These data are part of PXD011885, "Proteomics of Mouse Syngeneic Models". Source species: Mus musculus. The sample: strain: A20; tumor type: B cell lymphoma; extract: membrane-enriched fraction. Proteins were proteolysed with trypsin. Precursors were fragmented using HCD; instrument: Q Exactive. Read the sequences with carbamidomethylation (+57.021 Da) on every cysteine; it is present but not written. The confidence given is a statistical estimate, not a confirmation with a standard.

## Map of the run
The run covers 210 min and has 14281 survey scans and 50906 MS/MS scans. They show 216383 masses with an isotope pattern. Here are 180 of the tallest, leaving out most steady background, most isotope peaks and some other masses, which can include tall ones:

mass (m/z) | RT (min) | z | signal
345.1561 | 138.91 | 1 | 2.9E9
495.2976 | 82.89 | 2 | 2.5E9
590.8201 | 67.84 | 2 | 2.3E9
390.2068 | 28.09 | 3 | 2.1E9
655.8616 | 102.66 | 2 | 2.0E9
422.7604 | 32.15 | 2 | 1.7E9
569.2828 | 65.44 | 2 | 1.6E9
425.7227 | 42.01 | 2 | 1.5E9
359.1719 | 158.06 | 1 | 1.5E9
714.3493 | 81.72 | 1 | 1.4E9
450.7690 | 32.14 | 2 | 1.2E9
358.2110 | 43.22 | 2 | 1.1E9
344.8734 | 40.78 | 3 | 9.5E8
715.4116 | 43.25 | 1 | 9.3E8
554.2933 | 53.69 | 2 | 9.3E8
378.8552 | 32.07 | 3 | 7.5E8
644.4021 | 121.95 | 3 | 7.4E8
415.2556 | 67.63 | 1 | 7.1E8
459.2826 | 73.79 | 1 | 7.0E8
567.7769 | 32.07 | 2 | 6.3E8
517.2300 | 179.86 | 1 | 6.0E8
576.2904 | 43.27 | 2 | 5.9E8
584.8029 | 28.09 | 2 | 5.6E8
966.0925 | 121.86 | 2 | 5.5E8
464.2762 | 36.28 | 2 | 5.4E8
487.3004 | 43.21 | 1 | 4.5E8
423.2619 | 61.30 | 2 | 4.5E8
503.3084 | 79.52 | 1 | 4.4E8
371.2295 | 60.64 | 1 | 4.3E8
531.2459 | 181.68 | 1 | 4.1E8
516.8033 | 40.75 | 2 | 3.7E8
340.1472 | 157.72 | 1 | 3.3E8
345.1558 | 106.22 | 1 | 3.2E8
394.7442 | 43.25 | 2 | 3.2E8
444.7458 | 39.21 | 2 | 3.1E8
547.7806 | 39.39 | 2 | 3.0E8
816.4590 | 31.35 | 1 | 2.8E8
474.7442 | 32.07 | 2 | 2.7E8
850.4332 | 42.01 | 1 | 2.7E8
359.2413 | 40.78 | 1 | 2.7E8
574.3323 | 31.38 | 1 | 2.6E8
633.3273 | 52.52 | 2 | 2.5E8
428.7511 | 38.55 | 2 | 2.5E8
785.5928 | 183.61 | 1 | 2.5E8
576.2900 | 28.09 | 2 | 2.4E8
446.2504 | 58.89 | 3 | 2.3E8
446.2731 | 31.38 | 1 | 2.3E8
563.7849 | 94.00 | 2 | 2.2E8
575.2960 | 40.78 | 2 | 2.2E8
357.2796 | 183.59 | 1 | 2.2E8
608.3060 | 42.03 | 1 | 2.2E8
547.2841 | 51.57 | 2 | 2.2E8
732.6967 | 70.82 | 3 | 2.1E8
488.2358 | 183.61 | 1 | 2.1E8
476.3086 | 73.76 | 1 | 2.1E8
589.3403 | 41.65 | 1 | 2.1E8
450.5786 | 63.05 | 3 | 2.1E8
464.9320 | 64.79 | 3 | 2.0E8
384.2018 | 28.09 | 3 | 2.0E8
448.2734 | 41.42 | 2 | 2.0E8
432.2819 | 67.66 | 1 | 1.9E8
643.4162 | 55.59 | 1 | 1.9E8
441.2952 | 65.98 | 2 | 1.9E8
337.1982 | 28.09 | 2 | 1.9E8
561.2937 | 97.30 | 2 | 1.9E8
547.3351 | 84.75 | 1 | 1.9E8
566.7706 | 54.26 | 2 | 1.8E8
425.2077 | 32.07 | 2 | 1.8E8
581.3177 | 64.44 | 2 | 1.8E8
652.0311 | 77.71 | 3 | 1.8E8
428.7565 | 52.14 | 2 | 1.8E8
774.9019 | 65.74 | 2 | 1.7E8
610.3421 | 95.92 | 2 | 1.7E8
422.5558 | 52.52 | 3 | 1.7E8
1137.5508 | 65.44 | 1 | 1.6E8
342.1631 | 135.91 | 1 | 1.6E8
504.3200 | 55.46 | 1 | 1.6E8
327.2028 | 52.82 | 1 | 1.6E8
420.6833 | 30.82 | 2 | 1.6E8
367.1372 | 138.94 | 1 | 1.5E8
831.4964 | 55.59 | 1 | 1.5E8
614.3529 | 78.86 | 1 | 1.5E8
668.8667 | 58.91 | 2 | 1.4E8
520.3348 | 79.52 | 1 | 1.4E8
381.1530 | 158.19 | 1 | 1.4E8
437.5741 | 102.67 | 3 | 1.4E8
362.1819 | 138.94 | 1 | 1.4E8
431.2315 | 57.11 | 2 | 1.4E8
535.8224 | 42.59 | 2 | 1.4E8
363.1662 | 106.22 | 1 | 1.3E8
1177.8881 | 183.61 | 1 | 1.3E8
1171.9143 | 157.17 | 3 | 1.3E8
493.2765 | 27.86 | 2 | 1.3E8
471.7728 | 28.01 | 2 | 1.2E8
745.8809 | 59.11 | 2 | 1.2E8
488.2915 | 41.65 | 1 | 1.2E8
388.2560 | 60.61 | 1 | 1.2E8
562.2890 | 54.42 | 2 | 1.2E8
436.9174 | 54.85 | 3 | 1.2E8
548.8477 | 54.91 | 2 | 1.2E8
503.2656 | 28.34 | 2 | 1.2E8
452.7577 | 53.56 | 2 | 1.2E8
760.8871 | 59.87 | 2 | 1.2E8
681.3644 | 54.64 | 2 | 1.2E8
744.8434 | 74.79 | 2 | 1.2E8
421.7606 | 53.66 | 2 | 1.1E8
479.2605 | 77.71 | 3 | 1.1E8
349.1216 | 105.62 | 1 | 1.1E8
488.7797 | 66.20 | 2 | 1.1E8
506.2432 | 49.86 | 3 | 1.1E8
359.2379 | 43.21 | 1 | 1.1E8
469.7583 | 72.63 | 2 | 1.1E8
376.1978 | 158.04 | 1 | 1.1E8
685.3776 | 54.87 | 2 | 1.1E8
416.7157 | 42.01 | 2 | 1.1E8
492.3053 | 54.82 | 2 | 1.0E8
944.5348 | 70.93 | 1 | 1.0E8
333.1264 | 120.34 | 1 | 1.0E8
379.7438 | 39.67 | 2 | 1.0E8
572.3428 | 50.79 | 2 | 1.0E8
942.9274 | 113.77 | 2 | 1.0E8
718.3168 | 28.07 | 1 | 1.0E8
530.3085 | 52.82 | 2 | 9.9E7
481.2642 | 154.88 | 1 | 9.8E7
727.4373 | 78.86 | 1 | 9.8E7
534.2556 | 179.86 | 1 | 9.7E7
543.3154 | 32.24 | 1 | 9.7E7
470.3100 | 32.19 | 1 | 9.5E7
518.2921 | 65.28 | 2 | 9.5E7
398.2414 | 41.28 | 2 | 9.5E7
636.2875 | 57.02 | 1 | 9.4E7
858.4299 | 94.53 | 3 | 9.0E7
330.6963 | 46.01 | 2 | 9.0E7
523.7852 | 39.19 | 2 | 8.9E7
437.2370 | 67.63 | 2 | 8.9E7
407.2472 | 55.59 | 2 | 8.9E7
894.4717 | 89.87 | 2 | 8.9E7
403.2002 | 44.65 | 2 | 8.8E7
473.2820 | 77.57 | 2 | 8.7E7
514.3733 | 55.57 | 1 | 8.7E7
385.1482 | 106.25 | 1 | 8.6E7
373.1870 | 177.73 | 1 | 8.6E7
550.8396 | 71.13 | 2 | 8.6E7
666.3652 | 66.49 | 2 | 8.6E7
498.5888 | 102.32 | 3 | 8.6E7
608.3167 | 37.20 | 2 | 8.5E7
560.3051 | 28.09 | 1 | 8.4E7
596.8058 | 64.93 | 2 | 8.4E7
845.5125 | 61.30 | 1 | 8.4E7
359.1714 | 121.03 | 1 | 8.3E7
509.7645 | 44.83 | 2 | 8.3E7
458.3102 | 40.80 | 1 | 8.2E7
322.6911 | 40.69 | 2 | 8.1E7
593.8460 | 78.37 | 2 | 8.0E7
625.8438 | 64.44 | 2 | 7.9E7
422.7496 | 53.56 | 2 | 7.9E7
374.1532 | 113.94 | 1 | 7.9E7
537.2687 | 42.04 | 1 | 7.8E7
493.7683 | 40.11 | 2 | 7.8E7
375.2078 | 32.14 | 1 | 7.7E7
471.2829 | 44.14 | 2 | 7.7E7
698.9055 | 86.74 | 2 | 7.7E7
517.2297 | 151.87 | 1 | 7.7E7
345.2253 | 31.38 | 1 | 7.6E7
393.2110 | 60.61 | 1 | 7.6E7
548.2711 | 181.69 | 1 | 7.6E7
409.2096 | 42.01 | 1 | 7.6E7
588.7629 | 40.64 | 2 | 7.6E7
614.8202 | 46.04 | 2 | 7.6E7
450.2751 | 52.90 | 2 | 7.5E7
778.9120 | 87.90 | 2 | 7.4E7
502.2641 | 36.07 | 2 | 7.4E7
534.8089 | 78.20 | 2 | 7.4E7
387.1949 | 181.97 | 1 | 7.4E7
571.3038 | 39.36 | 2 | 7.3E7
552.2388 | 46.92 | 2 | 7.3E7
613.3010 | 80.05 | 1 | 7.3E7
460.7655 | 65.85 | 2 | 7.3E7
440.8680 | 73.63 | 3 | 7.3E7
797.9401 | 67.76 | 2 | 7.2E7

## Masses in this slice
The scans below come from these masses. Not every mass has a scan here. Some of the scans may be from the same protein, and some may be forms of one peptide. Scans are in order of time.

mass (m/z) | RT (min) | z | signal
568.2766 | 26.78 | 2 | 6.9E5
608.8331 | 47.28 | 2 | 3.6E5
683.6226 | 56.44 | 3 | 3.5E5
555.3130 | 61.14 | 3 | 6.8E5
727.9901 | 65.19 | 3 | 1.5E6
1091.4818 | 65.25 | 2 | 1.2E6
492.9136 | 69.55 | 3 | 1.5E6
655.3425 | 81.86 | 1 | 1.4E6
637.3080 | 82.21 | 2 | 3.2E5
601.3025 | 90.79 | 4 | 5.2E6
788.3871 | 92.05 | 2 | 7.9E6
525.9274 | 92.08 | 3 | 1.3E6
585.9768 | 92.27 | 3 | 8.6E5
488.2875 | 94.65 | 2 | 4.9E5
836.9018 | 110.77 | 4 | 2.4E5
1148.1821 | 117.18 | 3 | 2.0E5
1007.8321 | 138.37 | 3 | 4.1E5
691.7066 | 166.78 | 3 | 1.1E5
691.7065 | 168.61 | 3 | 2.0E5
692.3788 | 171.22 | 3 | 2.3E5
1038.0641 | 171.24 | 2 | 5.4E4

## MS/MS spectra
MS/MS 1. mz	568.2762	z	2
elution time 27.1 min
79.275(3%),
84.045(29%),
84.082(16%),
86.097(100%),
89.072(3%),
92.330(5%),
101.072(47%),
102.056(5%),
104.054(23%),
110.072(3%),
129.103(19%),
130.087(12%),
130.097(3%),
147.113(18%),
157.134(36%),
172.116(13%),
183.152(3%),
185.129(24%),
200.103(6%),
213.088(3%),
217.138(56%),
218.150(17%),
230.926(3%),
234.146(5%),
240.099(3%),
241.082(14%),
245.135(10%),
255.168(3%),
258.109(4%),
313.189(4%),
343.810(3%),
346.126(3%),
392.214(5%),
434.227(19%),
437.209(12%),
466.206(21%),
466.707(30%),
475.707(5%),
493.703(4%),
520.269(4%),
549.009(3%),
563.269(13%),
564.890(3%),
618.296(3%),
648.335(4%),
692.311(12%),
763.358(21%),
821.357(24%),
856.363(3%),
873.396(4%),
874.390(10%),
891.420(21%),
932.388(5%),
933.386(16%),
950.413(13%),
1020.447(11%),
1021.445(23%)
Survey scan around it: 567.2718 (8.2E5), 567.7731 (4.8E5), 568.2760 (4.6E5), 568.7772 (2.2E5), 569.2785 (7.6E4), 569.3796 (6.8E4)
Peptide call: MLQDQQGTSK 99%
Marked peaks: 86.097 [imm L/I], 217.138 [a(2)], 101.072 [imm Q], 84.045 [imm Q-NH3], 104.054 [imm M], 763.358 [y(7)], 891.420 [y(8)], 129.103 [y(1)-H2O], 147.113 [y(1)], 84.082 [imm K-NH3], 130.087 [y(1)-NH3], 437.209 [y(8)-H2O++], 245.135 [b(2)], 874.390 [y(8)-NH3], 392.214 [y(4)], 234.146 [y(2)], 648.335 [y(6)], 520.269 [y(5)], 873.396 [y(8)-H2O]
Looks chimeric with: LAQEEESEAK/2 at m/z 567.27, with 185.129 [b(2)], 218.150 [y(2)], 313.189 [b(3)], 434.227 [y(4)], 563.269 [y(5)], 692.311 [y(6)], 821.357 [y(7)], 1020.447 [y(9)]

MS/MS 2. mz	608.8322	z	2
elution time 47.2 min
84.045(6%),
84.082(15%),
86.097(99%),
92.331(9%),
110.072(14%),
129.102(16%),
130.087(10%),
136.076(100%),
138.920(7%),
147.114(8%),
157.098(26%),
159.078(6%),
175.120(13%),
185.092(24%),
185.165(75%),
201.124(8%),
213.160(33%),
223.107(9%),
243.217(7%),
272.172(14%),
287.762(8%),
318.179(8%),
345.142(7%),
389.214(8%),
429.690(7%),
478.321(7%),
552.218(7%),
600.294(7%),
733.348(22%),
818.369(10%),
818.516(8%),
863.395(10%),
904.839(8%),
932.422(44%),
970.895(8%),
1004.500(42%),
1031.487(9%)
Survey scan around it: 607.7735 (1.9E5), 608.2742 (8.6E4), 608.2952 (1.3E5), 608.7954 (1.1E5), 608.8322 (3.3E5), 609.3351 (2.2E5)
Peptide call: VISALSEQANGK 90%
Marked peaks: 86.097 [imm L/I], 185.165 [a(2)], 1004.500 [y(10)], 213.160 [b(2)], 733.348 [y(7)], 129.102 [y(1)-H2O], 84.082 [imm K-NH3], 130.087 [y(1)-NH3], 147.114 [y(1)], 389.214 [y(4)], 201.124 [IS internal], 318.179 [y(3)], 345.142 [SEQ internal], 84.045 [imm E-H2O], 159.078 [SA internal]

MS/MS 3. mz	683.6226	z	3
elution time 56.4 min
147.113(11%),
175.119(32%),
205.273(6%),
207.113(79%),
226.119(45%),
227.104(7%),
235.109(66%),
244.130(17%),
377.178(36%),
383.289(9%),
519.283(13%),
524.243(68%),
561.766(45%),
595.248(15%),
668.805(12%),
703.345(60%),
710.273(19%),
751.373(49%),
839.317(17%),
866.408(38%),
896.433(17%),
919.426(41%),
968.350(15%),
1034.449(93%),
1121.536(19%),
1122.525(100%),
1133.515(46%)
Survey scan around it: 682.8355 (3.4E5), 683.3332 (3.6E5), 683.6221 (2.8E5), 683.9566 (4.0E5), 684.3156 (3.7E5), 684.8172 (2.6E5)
Peptide call: AHEEQDEESQDNLFSDR 99%
Marked peaks: 524.243 [y(4)], 751.373 [y(6)], 866.408 [y(7)], 377.178 [y(3)], 175.119 [y(1)], 710.273 [b(6)], 839.317 [b(7)], 595.248 [b(5)]

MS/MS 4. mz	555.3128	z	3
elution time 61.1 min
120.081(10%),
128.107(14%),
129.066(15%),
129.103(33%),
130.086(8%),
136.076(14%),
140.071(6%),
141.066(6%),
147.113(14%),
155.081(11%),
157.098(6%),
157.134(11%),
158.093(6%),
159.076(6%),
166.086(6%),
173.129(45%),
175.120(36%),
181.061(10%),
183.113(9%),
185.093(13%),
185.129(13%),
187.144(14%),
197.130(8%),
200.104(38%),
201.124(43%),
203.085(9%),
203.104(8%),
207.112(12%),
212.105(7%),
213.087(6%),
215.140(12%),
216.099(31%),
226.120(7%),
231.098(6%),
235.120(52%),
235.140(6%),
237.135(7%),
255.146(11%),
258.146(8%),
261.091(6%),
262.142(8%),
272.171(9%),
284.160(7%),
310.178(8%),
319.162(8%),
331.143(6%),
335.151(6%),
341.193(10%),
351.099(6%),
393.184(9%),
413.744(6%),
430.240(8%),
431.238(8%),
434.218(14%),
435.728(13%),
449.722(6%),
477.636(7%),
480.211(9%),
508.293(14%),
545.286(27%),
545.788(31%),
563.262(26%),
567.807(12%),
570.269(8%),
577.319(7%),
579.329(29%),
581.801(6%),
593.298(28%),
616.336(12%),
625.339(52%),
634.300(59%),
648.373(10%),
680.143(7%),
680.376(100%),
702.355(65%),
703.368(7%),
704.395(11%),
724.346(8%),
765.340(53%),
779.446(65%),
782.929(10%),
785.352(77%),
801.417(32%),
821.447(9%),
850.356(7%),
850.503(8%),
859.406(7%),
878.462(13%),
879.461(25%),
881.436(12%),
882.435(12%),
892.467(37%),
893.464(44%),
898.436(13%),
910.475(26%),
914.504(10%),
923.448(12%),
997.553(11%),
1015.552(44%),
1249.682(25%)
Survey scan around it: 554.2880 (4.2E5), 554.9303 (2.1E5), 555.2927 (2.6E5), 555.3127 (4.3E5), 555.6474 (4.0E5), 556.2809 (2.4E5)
Peptide call: VTTLPHTLVGNTSAPR 99%
Marked peaks: 702.355 [y(7)], 625.339 [y(12)++], 173.129 [a(2)], 1015.552 [y(10)], 201.124 [b(2)], 175.120 [y(1)], 801.417 [y(8)], 1249.682 [y(12)], 207.112 [y(4)-NH3++], 567.807 [y(11)-H2O++], 616.336 [y(12)-H2O++], 255.146 [y(2)-NH3], 997.553 [y(10)-H2O], 914.504 [y(9)], 782.929 [y(15)++], 272.171 [y(2)], 183.113 [b(2)-H2O], 430.240 [y(4)], 284.160 [b(3)-H2O], 158.093 [y(1)-NH3]
Looks chimeric with: GAAMVTAVAYR/2 at m/z 555.29, with 129.066 [b(2)], 200.104 [b(3)], 331.143 [b(4)], 579.329 [y(5)], 680.376 [y(6)], 779.446 [y(7)]

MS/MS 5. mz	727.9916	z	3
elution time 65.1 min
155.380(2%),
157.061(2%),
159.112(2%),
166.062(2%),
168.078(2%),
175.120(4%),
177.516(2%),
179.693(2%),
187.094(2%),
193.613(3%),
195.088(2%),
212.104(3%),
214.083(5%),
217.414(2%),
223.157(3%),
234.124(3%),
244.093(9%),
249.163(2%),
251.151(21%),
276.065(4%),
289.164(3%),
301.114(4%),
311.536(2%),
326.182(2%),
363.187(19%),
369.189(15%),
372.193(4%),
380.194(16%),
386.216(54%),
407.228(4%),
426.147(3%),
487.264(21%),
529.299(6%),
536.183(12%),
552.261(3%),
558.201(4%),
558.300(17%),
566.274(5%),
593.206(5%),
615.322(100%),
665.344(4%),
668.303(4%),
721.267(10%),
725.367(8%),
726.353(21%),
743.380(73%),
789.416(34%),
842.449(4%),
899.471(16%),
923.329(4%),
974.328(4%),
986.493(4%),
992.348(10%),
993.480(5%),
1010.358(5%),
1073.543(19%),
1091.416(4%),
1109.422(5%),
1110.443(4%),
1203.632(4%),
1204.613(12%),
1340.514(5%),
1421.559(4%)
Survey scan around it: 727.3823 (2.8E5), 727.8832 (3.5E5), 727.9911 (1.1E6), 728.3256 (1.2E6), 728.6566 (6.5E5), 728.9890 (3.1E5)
Peptide call: DQGPCYDSSVSSGVQGATPGGR 99%
Marked peaks: 615.322 [y(7)], 743.380 [y(8)], 386.216 [y(4)], 726.353 [y(8)-NH3], 487.264 [y(5)], 1073.543 [y(12)], 363.187 [y(8)-H2O++], 558.300 [y(6)], 899.471 [y(10)], 369.189 [y(4)-NH3], 536.183 [PCYD internal], 992.348 [b(9)-H2O], 721.267 [b(6)], 244.093 [b(2)], 725.367 [y(8)-H2O], 1109.422 [b(10)], 1010.358 [b(9)], 1340.514 [b(13)], 372.193 [y(8)++], 1421.559 [b(14)-H2O], 986.493 [y(11)], 1091.416 [b(10)-H2O], 923.329 [b(8)], 558.201 [b(5)], 175.120 [y(1)], 842.449 [y(9)], 301.114 [b(3)], 289.164 [y(3)], 193.613 [y(4)++], 212.104 [PGG internal]

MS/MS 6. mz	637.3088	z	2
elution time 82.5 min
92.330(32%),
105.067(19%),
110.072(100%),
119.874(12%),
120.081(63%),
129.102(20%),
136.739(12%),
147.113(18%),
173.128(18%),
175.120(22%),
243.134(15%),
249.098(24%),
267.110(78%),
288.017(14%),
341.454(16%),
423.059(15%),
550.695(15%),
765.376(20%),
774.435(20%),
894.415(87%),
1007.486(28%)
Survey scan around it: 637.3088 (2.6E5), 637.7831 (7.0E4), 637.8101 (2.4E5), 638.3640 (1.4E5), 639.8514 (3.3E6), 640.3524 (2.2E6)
Peptide call: [Acetyl]-SHLESMVLCR 90%
Marked peaks: 110.072 [imm H], 894.415 [y(7)], 267.110 [b(2)], 1007.486 [y(8)], 249.098 [b(2)-H2O], 175.120 [y(1)], 765.376 [y(6)], 243.134 [LE internal]

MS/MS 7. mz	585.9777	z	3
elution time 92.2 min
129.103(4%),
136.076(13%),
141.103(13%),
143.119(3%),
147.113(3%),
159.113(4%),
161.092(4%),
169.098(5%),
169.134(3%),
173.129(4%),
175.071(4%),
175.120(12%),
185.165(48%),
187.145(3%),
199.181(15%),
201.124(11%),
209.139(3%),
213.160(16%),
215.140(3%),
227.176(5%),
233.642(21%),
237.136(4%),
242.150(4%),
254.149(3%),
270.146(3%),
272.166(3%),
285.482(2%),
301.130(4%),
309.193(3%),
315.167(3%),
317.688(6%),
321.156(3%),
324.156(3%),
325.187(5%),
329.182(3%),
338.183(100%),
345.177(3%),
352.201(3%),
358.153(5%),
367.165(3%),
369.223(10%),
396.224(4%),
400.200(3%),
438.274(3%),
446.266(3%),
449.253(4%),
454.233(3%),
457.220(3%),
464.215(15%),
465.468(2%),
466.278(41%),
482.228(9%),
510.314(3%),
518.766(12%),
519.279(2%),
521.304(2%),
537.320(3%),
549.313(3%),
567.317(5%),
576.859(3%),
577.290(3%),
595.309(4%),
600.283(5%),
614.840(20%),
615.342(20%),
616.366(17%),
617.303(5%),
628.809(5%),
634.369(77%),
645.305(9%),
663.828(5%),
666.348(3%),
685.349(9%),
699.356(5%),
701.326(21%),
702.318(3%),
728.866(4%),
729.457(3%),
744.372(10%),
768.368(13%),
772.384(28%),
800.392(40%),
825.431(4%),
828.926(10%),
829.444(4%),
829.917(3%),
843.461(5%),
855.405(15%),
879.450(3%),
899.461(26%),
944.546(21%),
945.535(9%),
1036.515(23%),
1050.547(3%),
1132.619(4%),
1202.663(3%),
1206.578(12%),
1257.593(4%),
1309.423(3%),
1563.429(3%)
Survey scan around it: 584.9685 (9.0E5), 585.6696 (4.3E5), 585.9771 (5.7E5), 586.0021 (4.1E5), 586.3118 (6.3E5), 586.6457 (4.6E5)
Peptide call: VLSSLGYHVVTFDYR 99%
Marked peaks: 338.183 [y(2)], 185.165 [a(2)], 800.392 [y(6)], 772.384 [y(13)++], 899.461 [y(7)], 1036.515 [y(8)], 701.326 [y(5)], 213.160 [b(2)], 136.076 [imm Y], 175.120 [y(1)], 518.766 [y(8)++], 828.926 [y(14)++], 685.349 [y(11)++], 628.809 [y(10)++], 358.153 [GYH internal], 600.283 [y(4)], 728.866 [y(12)++], 400.200 [YHV internal], 345.177 [SSLG internal], 321.156 [y(2)-NH3], 457.220 [GYHV internal]

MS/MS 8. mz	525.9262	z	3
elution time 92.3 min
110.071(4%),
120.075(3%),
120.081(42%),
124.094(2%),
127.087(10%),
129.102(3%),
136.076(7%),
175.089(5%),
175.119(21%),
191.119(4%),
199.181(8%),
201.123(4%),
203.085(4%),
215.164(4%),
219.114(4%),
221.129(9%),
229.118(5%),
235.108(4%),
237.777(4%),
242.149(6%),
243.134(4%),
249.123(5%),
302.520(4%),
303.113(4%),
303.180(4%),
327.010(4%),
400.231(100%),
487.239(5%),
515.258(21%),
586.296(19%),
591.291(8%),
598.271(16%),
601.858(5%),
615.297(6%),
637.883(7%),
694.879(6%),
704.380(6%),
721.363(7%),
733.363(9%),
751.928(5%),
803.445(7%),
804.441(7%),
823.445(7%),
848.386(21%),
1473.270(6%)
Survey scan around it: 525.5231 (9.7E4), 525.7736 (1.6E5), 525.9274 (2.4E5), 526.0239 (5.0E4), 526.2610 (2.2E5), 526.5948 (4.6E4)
Peptide call: AMGNLQIDFADPQR 99%
Marked peaks: 400.231 [y(3)], 120.081 [imm F], 515.258 [y(4)], 848.386 [y(7)], 175.119 [y(1)], 586.296 [y(5)], 598.271 [b(6)-NH3], 733.363 [y(6)], 242.149 [LQ internal], 615.297 [b(6)], 487.239 [b(5)], 175.089 [a(2)], 249.123 [y(4)-H2O++], 229.118 [ID internal], 203.085 [b(2)], 201.123 [ID-CO internal], 303.180 [y(2)], 191.119 [FA-CO internal], 219.114 [FA internal], 303.113 [MGN internal]

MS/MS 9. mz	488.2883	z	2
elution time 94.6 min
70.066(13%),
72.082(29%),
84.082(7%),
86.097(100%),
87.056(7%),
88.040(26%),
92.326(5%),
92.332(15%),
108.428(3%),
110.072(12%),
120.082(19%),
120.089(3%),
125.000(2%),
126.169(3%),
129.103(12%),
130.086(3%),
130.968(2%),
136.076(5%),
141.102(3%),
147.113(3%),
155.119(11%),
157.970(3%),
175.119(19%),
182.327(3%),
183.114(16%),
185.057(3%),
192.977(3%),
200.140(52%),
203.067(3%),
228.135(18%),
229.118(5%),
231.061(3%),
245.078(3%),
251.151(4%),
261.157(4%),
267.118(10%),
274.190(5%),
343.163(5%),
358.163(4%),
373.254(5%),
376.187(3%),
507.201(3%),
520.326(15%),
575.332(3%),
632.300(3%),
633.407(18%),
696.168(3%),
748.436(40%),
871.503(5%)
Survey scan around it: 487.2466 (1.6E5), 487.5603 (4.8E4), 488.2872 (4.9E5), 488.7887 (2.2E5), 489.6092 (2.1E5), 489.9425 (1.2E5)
Peptide call: NLDLFVVR 99%
Marked peaks: 86.097 [imm L/I], 200.140 [a(2)], 748.436 [y(6)], 72.082 [imm V], 88.040 [imm D], 120.082 [imm F], 175.119 [y(1)], 633.407 [y(5)], 228.135 [b(2)], 520.326 [y(4)], 87.056 [a(1)], 343.163 [b(3)], 274.190 [y(2)], 373.254 [y(3)], 229.118 [LD internal], 376.187 [DLF internal]

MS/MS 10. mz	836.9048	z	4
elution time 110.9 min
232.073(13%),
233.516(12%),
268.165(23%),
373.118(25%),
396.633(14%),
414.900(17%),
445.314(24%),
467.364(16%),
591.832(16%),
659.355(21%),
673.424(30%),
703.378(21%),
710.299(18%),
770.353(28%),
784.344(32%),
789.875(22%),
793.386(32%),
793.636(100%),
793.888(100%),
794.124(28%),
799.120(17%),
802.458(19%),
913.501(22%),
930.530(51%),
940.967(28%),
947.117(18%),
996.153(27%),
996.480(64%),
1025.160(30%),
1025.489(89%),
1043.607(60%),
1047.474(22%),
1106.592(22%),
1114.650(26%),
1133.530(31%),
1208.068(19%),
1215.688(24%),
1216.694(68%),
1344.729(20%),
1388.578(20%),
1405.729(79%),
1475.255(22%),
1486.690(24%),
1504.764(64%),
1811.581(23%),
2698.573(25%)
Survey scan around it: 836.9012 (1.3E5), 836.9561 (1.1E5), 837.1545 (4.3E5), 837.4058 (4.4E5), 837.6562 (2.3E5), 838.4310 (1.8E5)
Peptide call: SSPSFSSLHYQDAGNYVCETALQEVEGLKK 99%
Marked peaks: 1025.489 [y(27)+++ M+1], 996.480 [y(18)-NH3++], 1504.764 [y(13)], 1043.607 [y(9)], 930.530 [y(8)], 793.386 [b(8)], 673.424 [y(6)], 1025.160 [y(27)+++], 940.967 [y(16)++], 996.153 [y(26)+++], 1114.650 [y(10)], 445.314 [y(4)], 1215.688 [y(11)], 268.165 [y(7)+++], 913.501 [y(8)-NH3], 1344.729 [y(12)], 802.458 [y(7)], 1208.068 [y(21)++], 947.117 [y(25)+++]

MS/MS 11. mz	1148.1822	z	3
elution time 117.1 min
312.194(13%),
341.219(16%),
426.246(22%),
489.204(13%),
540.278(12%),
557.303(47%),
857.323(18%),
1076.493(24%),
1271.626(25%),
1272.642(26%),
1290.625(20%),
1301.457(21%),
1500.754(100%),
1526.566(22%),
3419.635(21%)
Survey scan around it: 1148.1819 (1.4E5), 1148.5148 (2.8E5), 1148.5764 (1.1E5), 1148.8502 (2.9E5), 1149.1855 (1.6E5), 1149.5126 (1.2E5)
Peptide call: FCASGPYGGEDCPQWMVPITISTSEDPNQAK 60%; else something unlisted 40%
Marked peaks: 1500.754 [y(14)], 557.303 [y(5)], 1076.493 [y(10)], 1526.566 [b(14)], 1301.457 [b(12)], 1290.625 [y(12)], 312.194 [PIT internal], 540.278 [y(5)-NH3]

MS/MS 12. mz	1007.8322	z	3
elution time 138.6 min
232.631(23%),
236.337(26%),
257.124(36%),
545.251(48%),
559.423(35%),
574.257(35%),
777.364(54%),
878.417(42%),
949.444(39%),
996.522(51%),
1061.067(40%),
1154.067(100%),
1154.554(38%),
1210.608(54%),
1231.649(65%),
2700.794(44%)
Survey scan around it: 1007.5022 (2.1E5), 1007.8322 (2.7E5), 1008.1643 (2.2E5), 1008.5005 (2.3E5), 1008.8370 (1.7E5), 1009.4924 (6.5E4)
Peptide call: unassigned

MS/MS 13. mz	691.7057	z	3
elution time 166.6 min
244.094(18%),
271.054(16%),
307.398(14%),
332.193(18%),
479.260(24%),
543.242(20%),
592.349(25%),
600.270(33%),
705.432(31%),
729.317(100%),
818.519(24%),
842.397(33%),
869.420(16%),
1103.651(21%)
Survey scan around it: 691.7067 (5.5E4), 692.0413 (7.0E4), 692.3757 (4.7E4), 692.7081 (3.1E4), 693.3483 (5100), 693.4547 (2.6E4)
Peptide call: M[Oxidation]LLE[Dehydrated]DELQDAVLLLFANK 40%; else M[Oxidation]LLED[Dehydrated]ELQDAVLLLFANK 35%; else M[Oxidation]LLEDE[Dehydrated]LQDAVLLLFANK 10%
The site of the modification is ambiguous.
Marked peaks for the leading candidate: 729.317 [b(6)], 842.397 [b(7)], 600.270 [b(5)], 705.432 [y(6)], 592.349 [y(5)], 818.519 [y(7)], 479.260 [y(4)], 1103.651 [y(10)], 244.094 [QD internal], 332.193 [y(3)]

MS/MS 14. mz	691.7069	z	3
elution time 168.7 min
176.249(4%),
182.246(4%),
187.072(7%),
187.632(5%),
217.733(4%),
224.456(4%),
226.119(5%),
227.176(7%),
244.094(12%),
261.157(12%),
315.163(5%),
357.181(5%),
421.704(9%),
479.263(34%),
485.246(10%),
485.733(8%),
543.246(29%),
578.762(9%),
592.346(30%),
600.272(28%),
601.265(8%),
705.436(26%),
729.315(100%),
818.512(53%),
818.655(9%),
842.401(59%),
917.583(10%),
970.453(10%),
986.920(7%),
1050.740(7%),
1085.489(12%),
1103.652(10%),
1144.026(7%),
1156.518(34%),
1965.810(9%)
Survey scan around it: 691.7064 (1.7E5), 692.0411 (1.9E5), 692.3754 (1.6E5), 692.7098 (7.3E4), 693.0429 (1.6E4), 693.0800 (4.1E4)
Peptide call: M[Oxidation]LLE[Dehydrated]DELQDAVLLLFANK 60%; else M[Oxidation]LLED[Dehydrated]ELQDAVLLLFANK 20%; else M[Oxidation]LLEDE[Dehydrated]LQDAVLLLFANK 5%; else something unlisted 15%
The site of the modification is ambiguous.
Marked peaks for the leading candidate: 729.315 [b(6)], 842.401 [b(7)], 818.512 [y(7)], 479.263 [y(4)], 1156.518 [b(10)], 592.346 [y(5)], 600.272 [b(5)], 705.436 [y(6)], 244.094 [QD internal], 261.157 [y(2)], 1085.489 [b(9)], 970.453 [b(8)], 917.583 [y(8)], 1103.652 [y(10)], 485.246 [b(4)], 227.176 [LL internal], 187.072 [DA internal], 315.163 [y(3)-NH3], 357.181 [LQD internal]

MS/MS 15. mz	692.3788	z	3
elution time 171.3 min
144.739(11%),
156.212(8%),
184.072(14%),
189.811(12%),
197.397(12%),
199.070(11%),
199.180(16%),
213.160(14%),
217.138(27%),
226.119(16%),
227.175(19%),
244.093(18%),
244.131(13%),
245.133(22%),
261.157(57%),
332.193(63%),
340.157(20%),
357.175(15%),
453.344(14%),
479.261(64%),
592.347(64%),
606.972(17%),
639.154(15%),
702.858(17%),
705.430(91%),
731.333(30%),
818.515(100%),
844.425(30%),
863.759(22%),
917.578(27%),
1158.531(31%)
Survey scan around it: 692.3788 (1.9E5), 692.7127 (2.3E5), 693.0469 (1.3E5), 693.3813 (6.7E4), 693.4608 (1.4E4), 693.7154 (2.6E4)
Peptide call: MLLEDELQDAVLLLFANK 99%
Marked peaks: 818.515 [y(7)], 705.430 [y(6)], 592.347 [y(5)], 479.261 [y(4)], 332.193 [y(3)], 261.157 [y(2)], 1158.531 [b(10)], 844.425 [b(7)], 731.333 [b(6)], 917.578 [y(8)], 217.138 [a(2)], 245.133 [b(2)], 227.175 [LL internal], 244.093 [QD internal], 199.180 [LL-CO internal], 357.175 [LQD internal], 213.160 [VL internal], 244.131 [y(2)-NH3]

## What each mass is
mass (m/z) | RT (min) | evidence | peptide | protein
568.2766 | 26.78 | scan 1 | MLQDQQGTSK | Pnpla7
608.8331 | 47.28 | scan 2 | VISALSEQANGK | Kif14
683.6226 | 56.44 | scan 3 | AHEEQDEESQDNLFSDR | Kif14
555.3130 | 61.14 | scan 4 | VTTLPHTLVGNTSAPR | Pnpla7
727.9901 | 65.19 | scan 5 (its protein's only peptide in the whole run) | DQGPCYDSSVSSGVQGATPGGR | Envelope protein (A0A0A0UEG7) (rests on one peptide)
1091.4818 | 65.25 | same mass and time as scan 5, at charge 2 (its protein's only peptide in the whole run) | DQGPCYDSSVSSGVQGATPGGR | Envelope protein (A0A0A0UEG7) (rests on one peptide)
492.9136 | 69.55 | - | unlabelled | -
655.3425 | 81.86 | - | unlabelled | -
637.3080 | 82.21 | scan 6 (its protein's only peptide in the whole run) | [Acetyl]-SHLESMVLCR | Orc5 (rests on one peptide)
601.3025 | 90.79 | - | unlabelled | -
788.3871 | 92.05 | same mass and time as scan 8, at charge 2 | AMGNLQIDFADPQR | Gnai2
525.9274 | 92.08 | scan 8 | AMGNLQIDFADPQR | Gnai2
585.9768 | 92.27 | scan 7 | VLSSLGYHVVTFDYR | Abhd12
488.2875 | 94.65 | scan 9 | NLDLFVVR | Zdhhc21
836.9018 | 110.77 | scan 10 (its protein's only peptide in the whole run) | SSPSFSSLHYQDAGNYVCETALQEVEGLKK | Alcam (rests on one peptide)
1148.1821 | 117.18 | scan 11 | FCASGPYGGEDCPQWMVPITISTSEDPNQAK (uncertain) | Npepps, if the peptide is right
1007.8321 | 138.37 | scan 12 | unlabelled | -
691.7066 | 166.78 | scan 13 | M[Oxidation]LLE[Dehydrated]DELQDAVLLLFANK (site uncertain) | Arf4
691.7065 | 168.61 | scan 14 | M[Oxidation]LLE[Dehydrated]DELQDAVLLLFANK (site uncertain) | Arf4
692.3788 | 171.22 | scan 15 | MLLEDELQDAVLLLFANK | Arf4
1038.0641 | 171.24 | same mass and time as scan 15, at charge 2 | MLLEDELQDAVLLLFANK | Arf4

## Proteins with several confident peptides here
- Scans 1 and 4: 2 peptides of Patatin-like phospholipase domain-containing protein 7 (Pnpla7, A2AJ88). These scans cover residues 92-107 and 1235-1244 of its 1352 residues.
- Scans 2 and 3: 2 peptides of Kinesin-like protein KIF14 (Kif14, L0N7N1). These scans cover residues 671-682 and 1318-1334 of its 1674 residues.